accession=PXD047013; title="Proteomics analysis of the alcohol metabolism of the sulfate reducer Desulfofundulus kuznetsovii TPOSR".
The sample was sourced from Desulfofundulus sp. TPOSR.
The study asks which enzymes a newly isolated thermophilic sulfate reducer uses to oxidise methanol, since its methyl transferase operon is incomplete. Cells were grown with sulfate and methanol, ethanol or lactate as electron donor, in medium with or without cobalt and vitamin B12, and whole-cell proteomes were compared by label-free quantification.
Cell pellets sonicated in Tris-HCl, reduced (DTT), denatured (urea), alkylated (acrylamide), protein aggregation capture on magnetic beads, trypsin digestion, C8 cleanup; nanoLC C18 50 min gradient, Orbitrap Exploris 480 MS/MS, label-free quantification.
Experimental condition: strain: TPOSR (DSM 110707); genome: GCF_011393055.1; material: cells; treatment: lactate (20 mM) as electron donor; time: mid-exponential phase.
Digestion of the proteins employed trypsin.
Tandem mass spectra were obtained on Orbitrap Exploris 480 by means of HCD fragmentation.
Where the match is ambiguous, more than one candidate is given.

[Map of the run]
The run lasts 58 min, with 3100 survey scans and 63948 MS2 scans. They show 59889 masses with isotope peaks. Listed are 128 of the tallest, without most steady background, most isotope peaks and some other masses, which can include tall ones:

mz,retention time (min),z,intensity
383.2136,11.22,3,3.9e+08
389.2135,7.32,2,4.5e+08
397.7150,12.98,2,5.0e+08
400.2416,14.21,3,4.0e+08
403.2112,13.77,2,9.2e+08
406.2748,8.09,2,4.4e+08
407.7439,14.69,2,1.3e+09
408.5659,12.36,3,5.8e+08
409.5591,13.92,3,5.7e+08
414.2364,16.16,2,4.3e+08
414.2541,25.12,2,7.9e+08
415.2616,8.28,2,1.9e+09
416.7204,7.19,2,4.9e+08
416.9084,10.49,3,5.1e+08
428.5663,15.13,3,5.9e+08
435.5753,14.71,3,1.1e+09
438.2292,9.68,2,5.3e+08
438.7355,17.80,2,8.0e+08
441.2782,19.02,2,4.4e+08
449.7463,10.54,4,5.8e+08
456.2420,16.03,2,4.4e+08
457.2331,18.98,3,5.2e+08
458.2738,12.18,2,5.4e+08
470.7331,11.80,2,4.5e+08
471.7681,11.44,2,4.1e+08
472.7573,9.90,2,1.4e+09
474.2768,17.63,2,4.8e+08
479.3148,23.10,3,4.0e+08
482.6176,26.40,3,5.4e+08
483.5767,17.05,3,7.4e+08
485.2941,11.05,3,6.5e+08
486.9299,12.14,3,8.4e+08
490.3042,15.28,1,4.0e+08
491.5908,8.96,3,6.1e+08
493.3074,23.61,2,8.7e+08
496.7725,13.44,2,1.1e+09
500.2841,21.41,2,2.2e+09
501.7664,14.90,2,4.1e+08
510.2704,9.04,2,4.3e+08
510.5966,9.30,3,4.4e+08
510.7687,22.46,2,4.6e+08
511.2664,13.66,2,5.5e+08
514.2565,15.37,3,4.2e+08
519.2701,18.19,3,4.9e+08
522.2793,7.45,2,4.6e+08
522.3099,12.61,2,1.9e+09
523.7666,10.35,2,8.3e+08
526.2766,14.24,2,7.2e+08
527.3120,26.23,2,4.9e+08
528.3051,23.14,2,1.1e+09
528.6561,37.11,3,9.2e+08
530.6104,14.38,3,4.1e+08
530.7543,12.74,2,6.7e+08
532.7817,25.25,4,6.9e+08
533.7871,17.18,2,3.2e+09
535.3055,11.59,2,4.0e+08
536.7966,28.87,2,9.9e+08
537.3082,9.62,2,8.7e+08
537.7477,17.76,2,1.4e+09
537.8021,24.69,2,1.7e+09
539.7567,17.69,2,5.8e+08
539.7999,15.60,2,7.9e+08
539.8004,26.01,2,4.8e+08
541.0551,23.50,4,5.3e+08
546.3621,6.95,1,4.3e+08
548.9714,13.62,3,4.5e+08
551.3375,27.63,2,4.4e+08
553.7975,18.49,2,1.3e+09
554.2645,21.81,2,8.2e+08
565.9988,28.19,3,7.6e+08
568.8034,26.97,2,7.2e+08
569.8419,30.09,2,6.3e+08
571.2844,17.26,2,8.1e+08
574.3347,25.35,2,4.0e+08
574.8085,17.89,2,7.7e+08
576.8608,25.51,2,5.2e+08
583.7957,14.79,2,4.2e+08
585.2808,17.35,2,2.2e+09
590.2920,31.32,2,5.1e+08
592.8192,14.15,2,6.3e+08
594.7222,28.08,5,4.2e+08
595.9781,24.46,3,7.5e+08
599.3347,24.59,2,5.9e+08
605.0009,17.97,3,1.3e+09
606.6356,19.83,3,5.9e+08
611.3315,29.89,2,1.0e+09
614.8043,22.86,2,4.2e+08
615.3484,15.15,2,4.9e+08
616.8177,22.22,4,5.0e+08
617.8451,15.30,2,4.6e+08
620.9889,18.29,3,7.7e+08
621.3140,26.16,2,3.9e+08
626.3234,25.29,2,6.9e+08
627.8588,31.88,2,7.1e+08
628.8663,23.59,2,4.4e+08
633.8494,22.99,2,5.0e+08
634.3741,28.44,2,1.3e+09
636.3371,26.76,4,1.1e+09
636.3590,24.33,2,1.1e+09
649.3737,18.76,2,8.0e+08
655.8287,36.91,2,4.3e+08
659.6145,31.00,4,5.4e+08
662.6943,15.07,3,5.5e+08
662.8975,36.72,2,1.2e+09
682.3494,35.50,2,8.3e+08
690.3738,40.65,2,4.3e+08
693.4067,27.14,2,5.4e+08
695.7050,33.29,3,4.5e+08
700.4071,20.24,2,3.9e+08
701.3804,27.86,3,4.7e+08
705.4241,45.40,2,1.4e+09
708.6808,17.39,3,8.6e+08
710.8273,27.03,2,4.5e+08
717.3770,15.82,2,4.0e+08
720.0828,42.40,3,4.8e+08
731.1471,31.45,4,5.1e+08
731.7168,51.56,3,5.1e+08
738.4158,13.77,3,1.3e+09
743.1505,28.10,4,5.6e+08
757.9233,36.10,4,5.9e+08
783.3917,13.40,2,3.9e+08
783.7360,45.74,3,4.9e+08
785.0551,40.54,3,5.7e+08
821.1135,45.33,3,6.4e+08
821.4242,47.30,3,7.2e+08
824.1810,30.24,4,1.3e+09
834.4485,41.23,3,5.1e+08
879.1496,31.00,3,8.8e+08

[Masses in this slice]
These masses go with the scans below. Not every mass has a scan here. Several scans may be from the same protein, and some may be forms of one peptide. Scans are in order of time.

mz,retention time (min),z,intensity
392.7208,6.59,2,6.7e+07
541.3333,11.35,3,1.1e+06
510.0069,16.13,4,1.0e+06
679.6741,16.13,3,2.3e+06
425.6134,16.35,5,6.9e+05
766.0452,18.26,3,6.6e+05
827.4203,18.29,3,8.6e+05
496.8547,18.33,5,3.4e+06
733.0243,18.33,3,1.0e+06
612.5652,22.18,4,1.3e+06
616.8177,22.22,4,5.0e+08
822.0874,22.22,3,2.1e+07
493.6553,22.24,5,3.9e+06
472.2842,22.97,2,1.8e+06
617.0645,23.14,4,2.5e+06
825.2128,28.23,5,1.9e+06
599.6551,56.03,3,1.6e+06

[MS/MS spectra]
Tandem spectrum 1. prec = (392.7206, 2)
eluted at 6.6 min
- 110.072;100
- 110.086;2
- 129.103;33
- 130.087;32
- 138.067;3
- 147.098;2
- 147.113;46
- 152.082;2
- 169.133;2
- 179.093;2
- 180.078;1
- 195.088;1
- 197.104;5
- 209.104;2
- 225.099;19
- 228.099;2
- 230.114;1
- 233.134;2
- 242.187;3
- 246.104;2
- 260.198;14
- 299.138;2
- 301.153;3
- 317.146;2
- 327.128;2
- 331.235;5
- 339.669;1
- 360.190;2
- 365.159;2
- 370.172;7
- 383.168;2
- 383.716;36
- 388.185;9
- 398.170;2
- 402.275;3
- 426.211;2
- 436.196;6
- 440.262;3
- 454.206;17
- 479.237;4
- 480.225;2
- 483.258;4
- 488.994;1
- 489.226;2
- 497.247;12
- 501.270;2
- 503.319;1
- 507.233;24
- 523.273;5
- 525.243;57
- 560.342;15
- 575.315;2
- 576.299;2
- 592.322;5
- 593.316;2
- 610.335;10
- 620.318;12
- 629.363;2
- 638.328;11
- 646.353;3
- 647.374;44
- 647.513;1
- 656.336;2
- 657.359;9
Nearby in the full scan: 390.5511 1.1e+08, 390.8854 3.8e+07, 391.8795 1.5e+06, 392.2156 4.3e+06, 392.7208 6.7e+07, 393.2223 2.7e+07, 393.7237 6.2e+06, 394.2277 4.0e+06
Best candidate: HSGTAALK (firm, 99%)
Matched peaks: 110.072 -> Imm-H, 129.103 -> y1-H2O, 130.087 -> y1-NH3, 147.113 -> y1, 197.104 -> a2, 225.099 -> b2, 230.114 -> internal GTA, 242.187 -> y2-H2O, 260.198 -> y2, 301.153 -> internal GTAA, 317.146 -> internal SGTA, 331.235 -> y3, 365.159 -> b4-H2O, 383.168 -> b4, 383.716 -> p-H2O²⁺, 402.275 -> y4, 426.211 -> a5, 436.196 -> b5-H2O, 454.206 -> b5, 497.247 -> a6, 503.319 -> y5, 507.233 -> b6-H2O, 525.243 -> b6, 560.342 -> y6, 610.335 -> a7, 620.318 -> b7-H2O, 629.363 -> y7-H2O, 638.328 -> b7, 647.374 -> y7

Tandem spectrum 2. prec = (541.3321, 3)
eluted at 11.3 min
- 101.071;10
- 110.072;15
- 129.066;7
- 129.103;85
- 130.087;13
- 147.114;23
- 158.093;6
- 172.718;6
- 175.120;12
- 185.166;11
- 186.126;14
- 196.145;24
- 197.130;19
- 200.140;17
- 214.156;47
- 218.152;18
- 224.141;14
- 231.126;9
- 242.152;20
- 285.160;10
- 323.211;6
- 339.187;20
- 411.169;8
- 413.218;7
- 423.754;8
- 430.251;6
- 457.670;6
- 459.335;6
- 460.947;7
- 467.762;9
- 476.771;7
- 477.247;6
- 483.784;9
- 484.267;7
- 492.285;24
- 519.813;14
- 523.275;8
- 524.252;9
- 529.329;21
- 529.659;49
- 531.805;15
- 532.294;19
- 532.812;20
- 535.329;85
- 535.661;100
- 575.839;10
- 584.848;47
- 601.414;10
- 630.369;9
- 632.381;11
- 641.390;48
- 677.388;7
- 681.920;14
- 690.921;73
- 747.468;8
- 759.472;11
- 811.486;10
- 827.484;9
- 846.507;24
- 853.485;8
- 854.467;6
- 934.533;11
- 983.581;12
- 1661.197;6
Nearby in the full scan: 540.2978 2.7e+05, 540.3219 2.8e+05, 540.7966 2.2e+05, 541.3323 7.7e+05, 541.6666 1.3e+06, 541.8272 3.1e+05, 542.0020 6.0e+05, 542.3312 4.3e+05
Best candidate: QIVIGKHSGTAALKAK (firm, 99%)
Matched peaks: 101.071 -> a1, 110.072 -> Imm-H, 129.103 -> y1-H2O, 130.087 -> y1-NH3, 147.114 -> y1, 186.126 -> internal GK, 200.140 -> y2-H2O, 214.156 -> a2, 218.152 -> y2, 224.141 -> b2-H2O, 242.152 -> b2, 323.211 -> b3-H2O, 423.754 -> y9²⁺, 459.335 -> y4, 483.784 -> y10-NH3²⁺, 492.285 -> y10²⁺, 535.329 -> p-H2O³⁺, 535.661 -> p-NH3³⁺, 575.839 -> y12-H2O²⁺, 584.848 -> y12²⁺, 601.414 -> y6, 630.369 -> b13-NH3²⁺, 632.381 -> y13-H2O²⁺, 641.390 -> y13²⁺, 681.920 -> y14-H2O²⁺, 690.921 -> y14²⁺, 747.468 -> y15²⁺, 759.472 -> y8, 846.507 -> y9, 983.581 -> y10

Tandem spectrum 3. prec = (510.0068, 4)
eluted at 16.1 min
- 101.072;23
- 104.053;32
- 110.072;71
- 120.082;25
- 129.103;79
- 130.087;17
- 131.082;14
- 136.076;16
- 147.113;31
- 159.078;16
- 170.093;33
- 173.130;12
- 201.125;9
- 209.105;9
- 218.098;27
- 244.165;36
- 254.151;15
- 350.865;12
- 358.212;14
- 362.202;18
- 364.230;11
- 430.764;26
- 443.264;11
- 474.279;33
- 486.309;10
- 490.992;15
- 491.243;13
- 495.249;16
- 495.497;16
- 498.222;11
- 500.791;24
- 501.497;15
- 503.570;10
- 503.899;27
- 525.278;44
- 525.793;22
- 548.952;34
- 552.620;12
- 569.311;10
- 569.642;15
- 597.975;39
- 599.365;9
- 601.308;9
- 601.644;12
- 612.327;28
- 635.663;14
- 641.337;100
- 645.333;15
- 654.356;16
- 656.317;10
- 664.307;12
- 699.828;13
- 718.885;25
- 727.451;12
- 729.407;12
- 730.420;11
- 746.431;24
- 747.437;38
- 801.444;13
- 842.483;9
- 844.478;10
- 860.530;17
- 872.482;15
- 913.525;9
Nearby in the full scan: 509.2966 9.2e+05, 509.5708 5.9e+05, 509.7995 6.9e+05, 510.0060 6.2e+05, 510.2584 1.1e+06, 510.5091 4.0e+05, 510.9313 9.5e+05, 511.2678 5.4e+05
Best candidate: NMFAHESGIHADGALKNPK (firm, 99%)
Matched peaks: 104.053 -> Imm-M, 110.072 -> Imm-H, 120.082 -> Imm-F, 129.103 -> y1-H2O, 130.087 -> y1-NH3, 147.113 -> y1, 218.098 -> a2, 244.165 -> y2, 350.865 -> y10³⁺, 358.212 -> y3, 364.230 -> y7²⁺, 486.309 -> y4, 525.278 -> y15³⁺, 525.793 -> y10²⁺, 548.952 -> y16³⁺, 597.975 -> y17³⁺, 654.356 -> y13²⁺, 718.885 -> y14²⁺, 727.451 -> y7, 842.483 -> y8, 913.525 -> y9

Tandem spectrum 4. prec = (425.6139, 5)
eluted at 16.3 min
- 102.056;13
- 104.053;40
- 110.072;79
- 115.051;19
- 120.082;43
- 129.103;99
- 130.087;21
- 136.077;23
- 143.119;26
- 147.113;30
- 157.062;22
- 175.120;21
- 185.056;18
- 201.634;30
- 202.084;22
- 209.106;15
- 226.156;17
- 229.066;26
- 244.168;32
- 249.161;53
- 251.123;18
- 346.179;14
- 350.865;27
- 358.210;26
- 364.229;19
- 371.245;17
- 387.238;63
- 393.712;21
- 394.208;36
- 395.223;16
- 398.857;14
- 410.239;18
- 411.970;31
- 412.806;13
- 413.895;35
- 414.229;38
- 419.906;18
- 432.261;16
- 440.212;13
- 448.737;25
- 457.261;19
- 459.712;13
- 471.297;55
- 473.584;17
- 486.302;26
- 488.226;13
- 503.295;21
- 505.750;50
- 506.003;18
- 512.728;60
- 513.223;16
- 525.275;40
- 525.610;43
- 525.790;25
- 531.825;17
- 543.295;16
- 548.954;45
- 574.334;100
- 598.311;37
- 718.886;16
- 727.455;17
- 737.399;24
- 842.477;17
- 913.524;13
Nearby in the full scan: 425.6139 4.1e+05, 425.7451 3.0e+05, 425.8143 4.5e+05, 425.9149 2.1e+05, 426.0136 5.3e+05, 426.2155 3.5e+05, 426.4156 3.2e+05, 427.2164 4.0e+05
Against scan 3, this peptide measures about 87.04 Da heavier. Recurring here: scan 3's y7²⁺, y8, y9, y10²⁺, y10³⁺, y14²⁺, y15³⁺ and y16³⁺.
Best candidate: SNMFAHESGIHADGALKNPK (firm, 99%)
Matched peaks: 102.056 -> Imm-E, 104.053 -> Imm-M, 110.072 -> Imm-H, 120.082 -> Imm-F, 129.103 -> y1-H2O, 130.087 -> y1-NH3, 147.113 -> y1, 185.056 -> b2-NH3, 202.084 -> b2, 226.156 -> y2-H2O, 244.168 -> y2, 350.865 -> y10³⁺, 358.210 -> y3, 364.229 -> y7²⁺, 457.261 -> y9²⁺, 486.302 -> y4, 525.275 -> y15³⁺, 525.610 -> y15³⁺ M+1, 525.790 -> y10²⁺, 548.954 -> y16³⁺, 718.886 -> y14²⁺, 727.455 -> y7, 842.477 -> y8, 913.524 -> y9

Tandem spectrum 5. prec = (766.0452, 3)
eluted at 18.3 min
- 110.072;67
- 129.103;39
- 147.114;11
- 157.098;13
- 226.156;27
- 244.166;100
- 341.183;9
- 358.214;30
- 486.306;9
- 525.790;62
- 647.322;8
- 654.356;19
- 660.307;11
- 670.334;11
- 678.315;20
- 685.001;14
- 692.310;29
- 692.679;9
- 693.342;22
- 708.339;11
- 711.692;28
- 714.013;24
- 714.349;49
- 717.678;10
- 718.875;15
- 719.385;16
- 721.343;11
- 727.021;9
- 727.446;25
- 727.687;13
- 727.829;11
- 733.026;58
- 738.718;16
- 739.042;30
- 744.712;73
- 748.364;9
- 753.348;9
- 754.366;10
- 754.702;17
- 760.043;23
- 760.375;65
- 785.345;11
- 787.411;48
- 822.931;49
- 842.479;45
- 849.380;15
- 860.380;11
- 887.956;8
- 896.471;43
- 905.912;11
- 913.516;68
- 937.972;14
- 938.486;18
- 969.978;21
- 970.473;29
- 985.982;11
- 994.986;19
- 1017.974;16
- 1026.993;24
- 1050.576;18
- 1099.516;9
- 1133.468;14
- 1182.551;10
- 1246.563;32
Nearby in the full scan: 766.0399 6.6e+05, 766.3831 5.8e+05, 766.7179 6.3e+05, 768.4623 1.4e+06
Against scan 4, this peptide measures about 172.08 Da heavier. Recurring here: scan 4's y2, y3, y4, y7, y8, y9, y10²⁺ and y14²⁺.
Best candidate: VGSNM[Oxidation]FAHESGIHADGALKNPK (firm, 99%)
Matched peaks: 110.072 -> Imm-H, 129.103 -> a2, 147.114 -> y1, 157.098 -> b2, 226.156 -> y2-H2O, 244.166 -> y2, 341.183 -> y3-NH3, 358.214 -> y3, 486.306 -> y4, 525.790 -> y10²⁺, 654.356 -> y13²⁺, 685.001 -> y19³⁺, 692.310 -> b13²⁺, 714.013 -> y20³⁺, 714.349 -> y20³⁺ M+1, 718.875 -> y14²⁺, 727.446 -> y7, 727.829 -> b14²⁺, 733.026 -> y21³⁺, 744.712 -> p-CH4SO³⁺, 760.043 -> p-H2O³⁺, 760.375 -> p-NH3³⁺, 785.345 -> b15²⁺, 787.411 -> y15²⁺, 822.931 -> y16²⁺, 842.479 -> y8, 849.380 -> b17²⁺, 860.380 -> b8, 887.956 -> y17-NH3²⁺, 896.471 -> y17²⁺, 905.912 -> b18²⁺, 913.516 -> y9, 969.978 -> b19²⁺, 970.473 -> b19²⁺ M+1, 1017.974 -> b20-H2O²⁺, 1026.993 -> b20²⁺, 1050.576 -> y10, 1133.468 -> b11, 1246.563 -> b12

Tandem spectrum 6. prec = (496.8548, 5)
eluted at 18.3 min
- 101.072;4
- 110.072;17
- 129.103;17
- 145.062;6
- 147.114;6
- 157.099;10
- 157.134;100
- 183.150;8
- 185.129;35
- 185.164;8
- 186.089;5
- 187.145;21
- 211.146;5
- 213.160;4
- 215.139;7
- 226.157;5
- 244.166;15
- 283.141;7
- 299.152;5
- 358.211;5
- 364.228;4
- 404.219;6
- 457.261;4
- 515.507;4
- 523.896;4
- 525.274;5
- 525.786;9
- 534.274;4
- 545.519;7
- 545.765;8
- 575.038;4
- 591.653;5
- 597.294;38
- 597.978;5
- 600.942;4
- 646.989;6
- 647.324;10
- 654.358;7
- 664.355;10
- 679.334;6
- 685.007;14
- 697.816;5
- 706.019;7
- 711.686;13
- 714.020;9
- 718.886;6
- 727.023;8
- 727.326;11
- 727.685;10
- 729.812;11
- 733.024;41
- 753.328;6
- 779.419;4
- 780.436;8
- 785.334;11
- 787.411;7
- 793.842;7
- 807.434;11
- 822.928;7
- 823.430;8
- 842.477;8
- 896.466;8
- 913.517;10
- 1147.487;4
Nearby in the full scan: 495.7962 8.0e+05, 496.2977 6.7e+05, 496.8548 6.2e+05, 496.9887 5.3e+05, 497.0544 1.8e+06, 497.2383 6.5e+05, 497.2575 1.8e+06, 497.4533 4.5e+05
Against scan 5, this peptide measures about 184.12 Da heavier. Recurring here: scan 5's y13²⁺, y14²⁺, y15²⁺, y16²⁺, y17²⁺, y19³⁺, y20³⁺ and y21³⁺.
Best candidate: AIVGSNM[Oxidation]FAHESGIHADGALKNPK (firm, 99%)
Matched peaks: 110.072 -> Imm-H, 129.103 -> y1-H2O, 145.062 -> internal GS, 147.114 -> y1, 157.099 -> internal VG, 157.134 -> a2, 185.129 -> b2, 213.160 -> internal IV, 226.157 -> y2-H2O, 244.166 -> y2, 358.211 -> y3, 364.228 -> y7²⁺, 457.261 -> y9²⁺, 525.274 -> y15³⁺, 525.786 -> y10²⁺, 597.978 -> y17³⁺, 646.989 -> y18³⁺, 647.324 -> y18³⁺ M+1, 654.358 -> y13²⁺, 685.007 -> y19³⁺, 714.020 -> y20³⁺, 718.886 -> y14²⁺, 733.024 -> y21³⁺, 787.411 -> y15²⁺, 822.928 -> y16²⁺, 823.430 -> y16²⁺ M+1, 842.477 -> y8, 896.466 -> y17²⁺, 913.517 -> y9

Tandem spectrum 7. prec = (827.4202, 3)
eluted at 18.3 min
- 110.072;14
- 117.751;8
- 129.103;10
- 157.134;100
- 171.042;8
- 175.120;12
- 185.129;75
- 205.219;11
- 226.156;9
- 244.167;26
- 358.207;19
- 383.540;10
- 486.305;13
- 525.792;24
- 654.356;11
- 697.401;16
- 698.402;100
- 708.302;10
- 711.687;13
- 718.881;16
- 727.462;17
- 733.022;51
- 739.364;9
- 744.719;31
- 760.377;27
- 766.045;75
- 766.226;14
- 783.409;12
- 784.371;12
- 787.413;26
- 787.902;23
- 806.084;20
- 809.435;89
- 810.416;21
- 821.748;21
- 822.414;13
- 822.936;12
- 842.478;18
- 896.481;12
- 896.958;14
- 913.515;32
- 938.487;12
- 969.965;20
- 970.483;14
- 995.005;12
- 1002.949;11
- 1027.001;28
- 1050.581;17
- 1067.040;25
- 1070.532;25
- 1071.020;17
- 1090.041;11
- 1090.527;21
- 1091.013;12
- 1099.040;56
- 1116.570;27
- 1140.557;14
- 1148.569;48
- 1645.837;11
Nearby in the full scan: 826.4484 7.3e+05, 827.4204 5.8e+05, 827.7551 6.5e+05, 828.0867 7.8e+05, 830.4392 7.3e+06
The same neutral mass as scan 6, at another charge and at about the same time. The peaks in common include that scan's y8, y9, y10²⁺, y13²⁺, y14²⁺, y15²⁺, y16²⁺ and y21³⁺.
Best candidate: AIVGSNM[Oxidation]FAHESGIHADGALKNPK (firm, 99%)
Matched peaks: 110.072 -> Imm-H, 129.103 -> y1-H2O, 157.134 -> a2, 185.129 -> b2, 226.156 -> y2-H2O, 244.167 -> y2, 358.207 -> y3, 486.305 -> y4, 525.792 -> y10²⁺, 654.356 -> y13²⁺, 718.881 -> y14²⁺, 727.462 -> y7, 733.022 -> y21³⁺, 766.045 -> y22³⁺, 784.371 -> b15²⁺, 787.413 -> y15²⁺, 806.084 -> p-CH4SO³⁺, 821.748 -> p-NH3³⁺, 822.936 -> y16²⁺, 842.478 -> y8, 896.481 -> y9-NH3, 913.515 -> y9, 969.965 -> y18²⁺, 995.005 -> y19-CH4SO²⁺, 1027.001 -> y19²⁺, 1050.581 -> y10, 1067.040 -> y21-CH4SO²⁺, 1070.532 -> y20²⁺, 1090.041 -> y21-H2O²⁺, 1090.527 -> y21-NH3²⁺, 1099.040 -> y21²⁺, 1116.570 -> y22-CH4SO²⁺, 1148.569 -> y22²⁺

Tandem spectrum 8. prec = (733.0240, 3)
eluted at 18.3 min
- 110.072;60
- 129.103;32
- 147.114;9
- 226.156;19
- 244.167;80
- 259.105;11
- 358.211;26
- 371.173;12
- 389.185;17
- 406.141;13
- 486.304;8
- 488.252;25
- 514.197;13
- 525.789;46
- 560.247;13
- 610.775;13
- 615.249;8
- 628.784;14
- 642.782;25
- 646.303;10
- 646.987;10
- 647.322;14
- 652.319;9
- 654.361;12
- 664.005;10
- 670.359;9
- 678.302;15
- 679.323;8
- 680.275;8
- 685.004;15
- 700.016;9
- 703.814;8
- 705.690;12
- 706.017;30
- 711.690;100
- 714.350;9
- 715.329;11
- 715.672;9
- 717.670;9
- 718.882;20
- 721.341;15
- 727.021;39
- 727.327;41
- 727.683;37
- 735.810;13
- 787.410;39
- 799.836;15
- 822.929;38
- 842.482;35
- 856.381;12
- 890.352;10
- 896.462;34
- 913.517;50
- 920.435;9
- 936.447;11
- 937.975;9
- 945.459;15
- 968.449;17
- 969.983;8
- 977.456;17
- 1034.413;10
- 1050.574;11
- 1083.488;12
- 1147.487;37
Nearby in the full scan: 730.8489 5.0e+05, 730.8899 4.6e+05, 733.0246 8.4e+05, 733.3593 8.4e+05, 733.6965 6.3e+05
Against scan 5, the neutral mass is about 99.06 Da lighter. Shared peaks include that scan's y10, y10²⁺, y13²⁺, y14²⁺, y15²⁺, y16²⁺, y17²⁺ and y19³⁺. Moved by the same mass, divided by the ion's charge: scan 5's b11 to 1034.413 (b10 here), b12 to 1147.487 (b11 here), b13²⁺ to 642.782 (b12²⁺ here), b14²⁺ to 678.302 (b13²⁺ here), b15²⁺ to 735.810 (b14²⁺ here).
Best candidate: GSNM[Oxidation]FAHESGIHADGALKNPK (firm, 99%)
Matched peaks: 110.072 -> Imm-H, 129.103 -> y1-H2O, 147.114 -> y1, 226.156 -> y2-H2O, 244.167 -> y2, 259.105 -> b3, 358.211 -> y3, 406.141 -> b4, 486.304 -> y4, 525.789 -> y10²⁺, 560.247 -> b6-CH4SO, 642.782 -> b12²⁺, 646.987 -> y18³⁺, 647.322 -> y18³⁺ M+1, 654.361 -> y13²⁺, 678.302 -> b13²⁺, 685.004 -> y19³⁺, 711.690 -> p-CH4SO³⁺, 718.882 -> y14²⁺, 727.021 -> p-H2O³⁺, 735.810 -> b14²⁺, 787.410 -> y15²⁺, 799.836 -> b16²⁺, 822.929 -> y16²⁺, 842.482 -> y8, 856.381 -> b17²⁺, 890.352 -> b8, 896.462 -> y17²⁺, 913.517 -> y9, 920.435 -> b18²⁺, 968.449 -> b19-H2O²⁺, 969.983 -> y18²⁺, 977.456 -> b19²⁺, 1034.413 -> b10, 1050.574 -> y10, 1083.488 -> b11-CH4SO, 1147.487 -> b11

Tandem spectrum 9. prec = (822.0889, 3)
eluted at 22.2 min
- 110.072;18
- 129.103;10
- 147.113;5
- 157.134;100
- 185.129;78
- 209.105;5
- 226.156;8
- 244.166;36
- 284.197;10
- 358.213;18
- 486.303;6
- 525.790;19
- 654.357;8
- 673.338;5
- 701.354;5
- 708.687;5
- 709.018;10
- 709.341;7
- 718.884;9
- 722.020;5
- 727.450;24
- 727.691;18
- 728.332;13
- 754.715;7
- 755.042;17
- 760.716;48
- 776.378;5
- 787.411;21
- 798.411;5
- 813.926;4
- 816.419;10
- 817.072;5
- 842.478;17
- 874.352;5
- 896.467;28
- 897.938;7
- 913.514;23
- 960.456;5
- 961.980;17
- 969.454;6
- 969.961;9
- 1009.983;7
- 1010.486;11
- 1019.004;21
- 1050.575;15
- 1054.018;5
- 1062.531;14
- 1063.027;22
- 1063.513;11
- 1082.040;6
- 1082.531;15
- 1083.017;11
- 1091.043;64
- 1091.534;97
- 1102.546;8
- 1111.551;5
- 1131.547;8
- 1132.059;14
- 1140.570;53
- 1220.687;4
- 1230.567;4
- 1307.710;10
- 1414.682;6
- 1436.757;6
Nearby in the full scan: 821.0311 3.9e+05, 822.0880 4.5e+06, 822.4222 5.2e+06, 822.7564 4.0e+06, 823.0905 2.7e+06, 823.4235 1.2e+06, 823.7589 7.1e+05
Compared with scan 6, the neutral mass is about 15.99 Da lighter. Recurring here: scan 6's y3, y8, y9, y10²⁺, y13²⁺, y14²⁺, y15²⁺ and y17²⁺. Moved by the same mass, divided by the ion's charge: scan 6's y21³⁺ to 727.691.
Best candidate: AIVGSNMFAHESGIHADGALKNPK (firm, 99%)
Matched peaks: 110.072 -> Imm-H, 129.103 -> y1-H2O, 147.113 -> y1, 157.134 -> a2, 185.129 -> b2, 209.105 -> internal AH, 226.156 -> y2-H2O, 244.166 -> y2, 284.197 -> b3, 358.213 -> y3, 486.303 -> y4, 525.790 -> y10²⁺, 654.357 -> y13²⁺, 673.338 -> b7, 718.884 -> y14²⁺, 727.450 -> y7, 727.691 -> y21³⁺, 760.716 -> y22³⁺, 776.378 -> b15²⁺, 787.411 -> y15²⁺, 798.411 -> y23³⁺, 813.926 -> y16-H2O²⁺, 816.419 -> p-NH3³⁺, 842.478 -> y8, 896.467 -> y17²⁺, 913.514 -> y9, 961.980 -> y18²⁺, 1010.486 -> b10-H2O, 1019.004 -> y19²⁺, 1050.575 -> y10, 1054.018 -> b21²⁺, 1062.531 -> y20²⁺, 1063.027 -> y20²⁺ M+1, 1082.040 -> y21-H2O²⁺, 1082.531 -> y21-NH3²⁺, 1091.043 -> y21²⁺, 1102.546 -> b22-NH3²⁺, 1131.547 -> y22-H2O²⁺, 1132.059 -> y22-NH3²⁺, 1140.570 -> y22²⁺, 1220.687 -> y12, 1307.710 -> y13, 1414.682 -> b14, 1436.757 -> y14

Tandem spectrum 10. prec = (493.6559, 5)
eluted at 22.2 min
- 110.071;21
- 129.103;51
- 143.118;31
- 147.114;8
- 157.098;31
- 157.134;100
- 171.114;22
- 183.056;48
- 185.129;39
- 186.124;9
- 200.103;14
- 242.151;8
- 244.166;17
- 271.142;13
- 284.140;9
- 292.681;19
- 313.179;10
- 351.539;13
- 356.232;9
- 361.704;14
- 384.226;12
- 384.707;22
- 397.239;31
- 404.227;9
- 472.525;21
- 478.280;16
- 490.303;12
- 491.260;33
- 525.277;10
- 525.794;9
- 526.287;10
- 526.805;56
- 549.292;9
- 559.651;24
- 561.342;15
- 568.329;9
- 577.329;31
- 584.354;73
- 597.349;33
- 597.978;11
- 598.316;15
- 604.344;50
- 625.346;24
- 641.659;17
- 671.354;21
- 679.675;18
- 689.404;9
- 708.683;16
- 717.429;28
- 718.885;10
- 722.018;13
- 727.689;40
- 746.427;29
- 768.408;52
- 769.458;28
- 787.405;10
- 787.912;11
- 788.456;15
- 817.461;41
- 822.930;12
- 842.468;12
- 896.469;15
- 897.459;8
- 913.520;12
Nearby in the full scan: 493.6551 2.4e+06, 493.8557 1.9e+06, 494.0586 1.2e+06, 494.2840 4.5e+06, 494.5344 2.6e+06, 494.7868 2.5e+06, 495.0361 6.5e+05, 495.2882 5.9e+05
Same neutral mass as scan 9, at another charge and at about the same time. Shared peaks include that scan's y2, y8, y9, y10²⁺, y14²⁺, y15²⁺, y17²⁺ and y21³⁺.
Best candidate: AIVGSNMFAHESGIHADGALKNPK (firm, 99%)
Matched peaks: 110.071 -> Imm-H, 129.103 -> y1-H2O, 147.114 -> y1, 157.134 -> a2, 185.129 -> b2, 242.151 -> internal GAL, 244.166 -> y2, 356.232 -> internal LKN, 525.277 -> y15³⁺, 525.794 -> y10²⁺, 597.978 -> y17³⁺, 598.316 -> y17³⁺ M+1, 641.659 -> y18³⁺, 679.675 -> y19³⁺, 708.683 -> y20³⁺, 718.885 -> y14²⁺, 727.689 -> y21³⁺, 787.405 -> y15²⁺, 787.912 -> y15²⁺ M+1, 822.930 -> y16²⁺, 842.468 -> y8, 896.469 -> y17²⁺, 913.520 -> y9
Likely interfering peptide: GAAALLSAASR, charge 2, m/z 494.29; its peaks: 200.103 -> b3, 271.142 -> b4, 384.226 -> b5, 404.227 -> y4, 491.260 -> y5, 604.344 -> y6, 717.429 -> y7

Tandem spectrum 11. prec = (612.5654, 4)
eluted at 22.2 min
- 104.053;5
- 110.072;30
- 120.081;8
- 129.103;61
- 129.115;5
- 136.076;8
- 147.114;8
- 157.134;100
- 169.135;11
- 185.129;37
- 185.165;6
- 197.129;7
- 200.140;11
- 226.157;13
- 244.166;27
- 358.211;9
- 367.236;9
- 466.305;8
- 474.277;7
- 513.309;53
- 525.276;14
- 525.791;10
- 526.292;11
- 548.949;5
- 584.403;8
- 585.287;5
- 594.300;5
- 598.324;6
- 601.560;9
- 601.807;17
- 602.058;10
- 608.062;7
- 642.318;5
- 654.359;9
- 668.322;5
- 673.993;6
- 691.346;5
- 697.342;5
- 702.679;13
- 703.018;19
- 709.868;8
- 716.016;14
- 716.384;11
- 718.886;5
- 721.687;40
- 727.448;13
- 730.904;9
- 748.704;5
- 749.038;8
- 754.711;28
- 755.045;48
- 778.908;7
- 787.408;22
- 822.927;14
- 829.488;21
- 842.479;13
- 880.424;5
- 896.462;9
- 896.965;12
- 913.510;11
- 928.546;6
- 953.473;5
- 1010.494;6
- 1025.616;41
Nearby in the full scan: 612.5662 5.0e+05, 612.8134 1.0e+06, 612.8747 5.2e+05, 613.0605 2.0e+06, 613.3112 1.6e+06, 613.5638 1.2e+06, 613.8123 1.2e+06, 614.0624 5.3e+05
Best candidate: AIVGSN[Ammonia-loss]MFAHESGIHADGALKNPK (speculative, 35%)
Matched peaks: 104.053 -> Imm-M, 110.072 -> Imm-H, 120.081 -> Imm-F, 129.103 -> y1-H2O, 147.114 -> y1, 157.134 -> a2, 185.129 -> b2, 226.157 -> y2-H2O, 244.166 -> y2, 358.211 -> y3, 525.276 -> b6, 525.791 -> y10²⁺, 526.292 -> y10²⁺ M+1, 548.949 -> y16³⁺, 608.062 -> p-H2O⁴⁺, 654.359 -> y13²⁺, 673.993 -> y19³⁺, 697.342 -> b21³⁺, 703.018 -> y20³⁺, 709.868 -> y14-H2O²⁺, 718.886 -> y14²⁺, 727.448 -> y7, 755.045 -> y22³⁺, 778.908 -> y15-NH3²⁺, 787.408 -> y15²⁺, 822.927 -> y16²⁺, 842.479 -> y8, 896.462 -> y17²⁺, 896.965 -> y17²⁺ M+1, 913.510 -> y9, 953.473 -> y18-NH3²⁺, 1010.494 -> y19²⁺

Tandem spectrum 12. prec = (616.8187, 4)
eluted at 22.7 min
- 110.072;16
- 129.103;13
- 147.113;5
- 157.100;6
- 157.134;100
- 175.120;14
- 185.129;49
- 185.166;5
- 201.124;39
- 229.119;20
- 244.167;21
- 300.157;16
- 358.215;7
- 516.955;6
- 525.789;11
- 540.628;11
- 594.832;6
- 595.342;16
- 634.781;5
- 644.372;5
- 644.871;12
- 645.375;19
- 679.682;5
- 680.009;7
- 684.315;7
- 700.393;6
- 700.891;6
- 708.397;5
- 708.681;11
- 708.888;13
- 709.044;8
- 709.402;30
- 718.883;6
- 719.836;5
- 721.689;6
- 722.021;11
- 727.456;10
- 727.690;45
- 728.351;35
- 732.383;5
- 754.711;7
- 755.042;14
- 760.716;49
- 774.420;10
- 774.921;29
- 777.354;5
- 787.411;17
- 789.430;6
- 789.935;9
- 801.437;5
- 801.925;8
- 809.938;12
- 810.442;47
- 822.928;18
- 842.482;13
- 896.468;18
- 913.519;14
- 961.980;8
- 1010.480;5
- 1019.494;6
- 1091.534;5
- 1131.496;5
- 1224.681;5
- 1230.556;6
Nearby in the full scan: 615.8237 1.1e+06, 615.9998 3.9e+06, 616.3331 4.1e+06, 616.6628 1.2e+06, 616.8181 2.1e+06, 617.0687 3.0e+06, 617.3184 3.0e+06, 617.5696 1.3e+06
Same neutral mass as scan 9, in a different charge state. Shared peaks include that scan's y9, y10²⁺, y14²⁺, y15²⁺, y17²⁺, y18²⁺, y21³⁺ and y22³⁺.
Best candidate: AIVGSNMFAHESGIHADGALKNPK (firm, 99%)
Matched peaks: 110.072 -> Imm-H, 129.103 -> y1-H2O, 147.113 -> y1, 157.100 -> internal VG, 157.134 -> a2, 185.129 -> b2, 244.167 -> y2, 358.215 -> y3, 525.789 -> y10²⁺, 679.682 -> y19³⁺, 708.681 -> y20³⁺, 718.883 -> y14²⁺, 727.456 -> y7, 727.690 -> y21³⁺, 760.716 -> y22³⁺, 787.411 -> y15²⁺, 822.928 -> y16²⁺, 842.482 -> y8, 896.468 -> y17²⁺, 913.519 -> y9, 961.980 -> y18²⁺, 1010.480 -> b10-H2O

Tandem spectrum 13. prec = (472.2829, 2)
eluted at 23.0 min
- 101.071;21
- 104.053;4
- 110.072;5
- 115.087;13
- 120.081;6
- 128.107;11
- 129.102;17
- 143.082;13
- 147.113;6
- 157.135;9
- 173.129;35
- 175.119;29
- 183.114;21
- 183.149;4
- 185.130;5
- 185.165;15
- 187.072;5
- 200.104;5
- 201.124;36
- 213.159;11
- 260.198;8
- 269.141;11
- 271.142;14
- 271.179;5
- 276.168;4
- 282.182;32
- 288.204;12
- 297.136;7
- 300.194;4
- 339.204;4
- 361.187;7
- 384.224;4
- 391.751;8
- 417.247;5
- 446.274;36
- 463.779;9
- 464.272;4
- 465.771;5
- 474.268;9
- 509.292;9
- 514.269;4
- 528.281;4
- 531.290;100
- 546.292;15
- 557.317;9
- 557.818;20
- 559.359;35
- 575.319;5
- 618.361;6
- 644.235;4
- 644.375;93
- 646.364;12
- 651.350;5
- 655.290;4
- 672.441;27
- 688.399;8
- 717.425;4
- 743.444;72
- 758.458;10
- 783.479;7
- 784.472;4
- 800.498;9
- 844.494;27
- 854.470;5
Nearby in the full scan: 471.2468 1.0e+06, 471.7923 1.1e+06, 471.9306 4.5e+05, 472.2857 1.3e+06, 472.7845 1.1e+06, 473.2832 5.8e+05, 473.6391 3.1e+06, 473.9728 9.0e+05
Best candidate: VTVIGLGER (firm, 99%)
Matched peaks: 173.129 -> a2, 175.119 -> y1, 183.114 -> b2-H2O, 185.165 -> internal VI-CO, 187.072 -> internal GE, 201.124 -> b2, 213.159 -> internal VI, 282.182 -> b3-H2O, 300.194 -> b3, 361.187 -> y3, 474.268 -> y4, 514.269 -> y5-NH3, 531.290 -> y5, 644.375 -> y6, 743.444 -> y7, 844.494 -> y8

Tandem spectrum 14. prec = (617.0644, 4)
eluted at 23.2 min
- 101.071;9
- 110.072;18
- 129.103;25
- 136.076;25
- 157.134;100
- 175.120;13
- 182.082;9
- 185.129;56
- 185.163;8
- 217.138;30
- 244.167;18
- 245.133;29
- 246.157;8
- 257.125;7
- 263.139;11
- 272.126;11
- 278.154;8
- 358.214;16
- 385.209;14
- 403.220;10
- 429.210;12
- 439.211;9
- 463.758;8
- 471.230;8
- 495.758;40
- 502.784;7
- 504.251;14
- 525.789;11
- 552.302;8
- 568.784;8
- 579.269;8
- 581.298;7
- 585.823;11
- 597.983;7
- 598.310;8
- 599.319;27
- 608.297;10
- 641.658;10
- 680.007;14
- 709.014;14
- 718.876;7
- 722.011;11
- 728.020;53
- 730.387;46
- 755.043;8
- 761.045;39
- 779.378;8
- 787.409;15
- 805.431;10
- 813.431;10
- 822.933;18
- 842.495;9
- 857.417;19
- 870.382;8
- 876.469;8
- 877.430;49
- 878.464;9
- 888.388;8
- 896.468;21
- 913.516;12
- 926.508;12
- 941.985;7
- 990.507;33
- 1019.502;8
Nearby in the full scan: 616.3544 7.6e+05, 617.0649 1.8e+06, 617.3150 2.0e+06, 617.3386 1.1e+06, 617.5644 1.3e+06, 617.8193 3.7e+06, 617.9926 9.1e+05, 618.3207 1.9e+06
Relative to scan 12, the neutral mass is about 0.98 Da heavier. Shared peaks include that scan's y2, y3, y9, y10²⁺, y14²⁺, y15²⁺, y16²⁺ and y17²⁺. Moved by the same mass, divided by the ion's charge: that scan's y19³⁺ to 680.007, y20³⁺ to 709.014, y21³⁺ to 728.020, y22³⁺ to 761.045.
Best candidate: AIVGSN[Deamidated]MFAHESGIHADGALKNPK (good, 95%)
Matched peaks: 110.072 -> Imm-H, 129.103 -> y1-H2O, 157.134 -> a2, 185.129 -> b2, 244.167 -> y2, 358.214 -> y3, 525.789 -> y10²⁺, 597.983 -> y17³⁺, 641.658 -> y18³⁺, 680.007 -> y19³⁺, 709.014 -> y20³⁺, 718.876 -> y14²⁺, 728.020 -> y21³⁺, 761.045 -> y22³⁺, 787.409 -> y15²⁺, 822.933 -> y16²⁺, 896.468 -> y17²⁺, 913.516 -> y9, 1019.502 -> y19²⁺

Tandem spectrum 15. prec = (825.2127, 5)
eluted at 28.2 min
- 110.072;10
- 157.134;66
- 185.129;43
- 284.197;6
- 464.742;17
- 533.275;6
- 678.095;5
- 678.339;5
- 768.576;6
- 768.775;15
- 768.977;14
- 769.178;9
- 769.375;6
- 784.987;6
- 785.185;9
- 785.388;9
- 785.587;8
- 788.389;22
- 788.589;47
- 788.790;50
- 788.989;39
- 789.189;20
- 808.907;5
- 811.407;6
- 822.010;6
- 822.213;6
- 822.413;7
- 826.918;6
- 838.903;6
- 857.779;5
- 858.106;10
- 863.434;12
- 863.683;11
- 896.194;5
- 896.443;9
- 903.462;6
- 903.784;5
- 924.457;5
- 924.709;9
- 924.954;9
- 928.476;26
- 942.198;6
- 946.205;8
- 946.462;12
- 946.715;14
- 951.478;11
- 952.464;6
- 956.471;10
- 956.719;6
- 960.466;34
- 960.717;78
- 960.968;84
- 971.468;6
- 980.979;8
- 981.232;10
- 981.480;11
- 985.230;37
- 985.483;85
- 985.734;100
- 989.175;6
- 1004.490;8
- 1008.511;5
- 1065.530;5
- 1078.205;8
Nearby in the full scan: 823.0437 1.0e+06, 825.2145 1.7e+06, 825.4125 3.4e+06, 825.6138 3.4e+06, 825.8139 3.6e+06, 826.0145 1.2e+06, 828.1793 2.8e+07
Best candidate: AIVGSNMFAHESGIHADGALKNPKTYEAFHPEEVGLER (good, 90%)
Matched peaks: 110.072 -> Imm-H, 157.134 -> a2, 185.129 -> b2, 284.197 -> b3, 464.742 -> y8²⁺, 533.275 -> y9²⁺, 768.576 -> y35⁵⁺, 768.775 -> y35⁵⁺ M+1, 768.977 -> y35⁵⁺ M+2, 769.178 -> y35⁵⁺ M+3, 788.389 -> y13²⁺, 838.903 -> y14²⁺, 857.779 -> y23³⁺, 858.106 -> y23³⁺ M+1, 903.462 -> y24³⁺, 928.476 -> y8, 951.478 -> y16²⁺, 980.979 -> b20-H2O²⁺, 981.480 -> b20-NH3²⁺, 989.175 -> y27³⁺, 1008.511 -> y17²⁺, 1065.530 -> y9

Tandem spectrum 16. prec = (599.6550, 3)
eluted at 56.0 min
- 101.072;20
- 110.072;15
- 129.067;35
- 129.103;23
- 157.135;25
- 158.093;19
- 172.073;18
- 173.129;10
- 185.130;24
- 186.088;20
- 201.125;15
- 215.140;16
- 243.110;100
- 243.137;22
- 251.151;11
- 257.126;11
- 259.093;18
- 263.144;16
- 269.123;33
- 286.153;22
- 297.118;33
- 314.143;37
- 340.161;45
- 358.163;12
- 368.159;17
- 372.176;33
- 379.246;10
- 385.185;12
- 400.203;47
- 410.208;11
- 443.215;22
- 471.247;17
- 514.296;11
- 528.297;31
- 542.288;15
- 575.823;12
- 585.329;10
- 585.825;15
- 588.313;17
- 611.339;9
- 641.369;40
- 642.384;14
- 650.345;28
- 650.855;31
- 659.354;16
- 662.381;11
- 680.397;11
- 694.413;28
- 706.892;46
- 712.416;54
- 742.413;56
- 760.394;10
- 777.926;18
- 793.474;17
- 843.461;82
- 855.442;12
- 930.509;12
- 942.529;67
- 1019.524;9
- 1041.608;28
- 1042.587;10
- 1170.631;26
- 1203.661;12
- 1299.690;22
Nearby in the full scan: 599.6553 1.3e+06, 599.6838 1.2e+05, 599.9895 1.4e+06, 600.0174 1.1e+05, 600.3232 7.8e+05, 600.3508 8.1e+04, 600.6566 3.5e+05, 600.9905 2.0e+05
Best candidate: AGNAALEEVVMALKHLM (firm, 99%)
Matched peaks: 101.072 -> a2, 110.072 -> Imm-H, 129.067 -> b2, 157.135 -> internal AL-CO, 158.093 -> internal NA-CO, 172.073 -> internal GN, 185.130 -> internal AL, 186.088 -> internal NA, 215.140 -> internal LE-CO, 243.110 -> b3, 243.137 -> internal LE, 251.151 -> internal HL, 257.126 -> internal NAA, 259.093 -> internal EE, 263.144 -> y2, 286.153 -> a4, 297.118 -> b4-NH3, 314.143 -> b4, 358.163 -> internal EEV, 368.159 -> b5-NH3, 372.176 -> internal LEE, 379.246 -> internal LKH, 385.185 -> b5, 400.203 -> y3, 443.215 -> internal ALEE, 471.247 -> internal LEEV, 528.297 -> y4, 585.825 -> y10²⁺, 650.345 -> y11²⁺, 706.892 -> y12²⁺, 712.416 -> y6, 742.413 -> y13²⁺, 777.926 -> y14²⁺, 843.461 -> y7, 942.529 -> y8, 1041.608 -> y9, 1170.631 -> y10, 1299.690 -> y11

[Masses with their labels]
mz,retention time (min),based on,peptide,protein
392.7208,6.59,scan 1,HSGTAALK,Homocitrate synthase NifV (A0A1M6IT90)
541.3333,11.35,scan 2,QIVIGKHSGTAALKAK,Homocitrate synthase NifV (A0A1M6IT90)
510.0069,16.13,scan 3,NMFAHESGIHADGALKNPK,Homocitrate synthase NifV (A0A1M6IT90)
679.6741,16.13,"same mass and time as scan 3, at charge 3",NMFAHESGIHADGALKNPK,Homocitrate synthase NifV (A0A1M6IT90)
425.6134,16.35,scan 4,SNMFAHESGIHADGALKNPK,Homocitrate synthase NifV (A0A1M6IT90)
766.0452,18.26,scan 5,VGSNM[Oxidation]FAHESGIHADGALKNPK,Homocitrate synthase NifV (A0A1M6IT90)
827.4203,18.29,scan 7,AIVGSNM[Oxidation]FAHESGIHADGALKNPK,Homocitrate synthase NifV (A0A1M6IT90)
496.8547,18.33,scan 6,AIVGSNM[Oxidation]FAHESGIHADGALKNPK,Homocitrate synthase NifV (A0A1M6IT90)
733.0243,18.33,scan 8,GSNM[Oxidation]FAHESGIHADGALKNPK,Homocitrate synthase NifV (A0A1M6IT90)
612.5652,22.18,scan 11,AIVGSN[Ammonia-loss]MFAHESGIHADGALKNPK (only a guess),"Homocitrate synthase NifV (A0A1M6IT90), if the peptide is right"
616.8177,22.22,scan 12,AIVGSNMFAHESGIHADGALKNPK,Homocitrate synthase NifV (A0A1M6IT90)
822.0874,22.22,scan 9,AIVGSNMFAHESGIHADGALKNPK,Homocitrate synthase NifV (A0A1M6IT90)
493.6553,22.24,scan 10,AIVGSNMFAHESGIHADGALKNPK,Homocitrate synthase NifV (A0A1M6IT90)
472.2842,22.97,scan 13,VTVIGLGER,Homocitrate synthase NifV (A0A1M6IT90)
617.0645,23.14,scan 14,AIVGSN[Deamidated]MFAHESGIHADGALKNPK,Homocitrate synthase NifV (A0A1M6IT90)
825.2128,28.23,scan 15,AIVGSNMFAHESGIHADGALKNPKTYEAFHPEEVGLER,Homocitrate synthase NifV (A0A1M6IT90)
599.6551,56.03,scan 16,AGNAALEEVVMALKHLM,Homocitrate synthase NifV (A0A1M6IT90)

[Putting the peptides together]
- Scans 1, 2, 3, 4, 5, 6, 7, 8, 9, 10, 12, 13, 14, 15 and 16: 10 peptides of Homocitrate synthase NifV (SAMN02745219_02409, A0A1M6IT90, Desulfofundulus thermosubterraneus). These scans cover residues 232-257 and 288-341 of its 388 residues. Scan 11 may belong here too.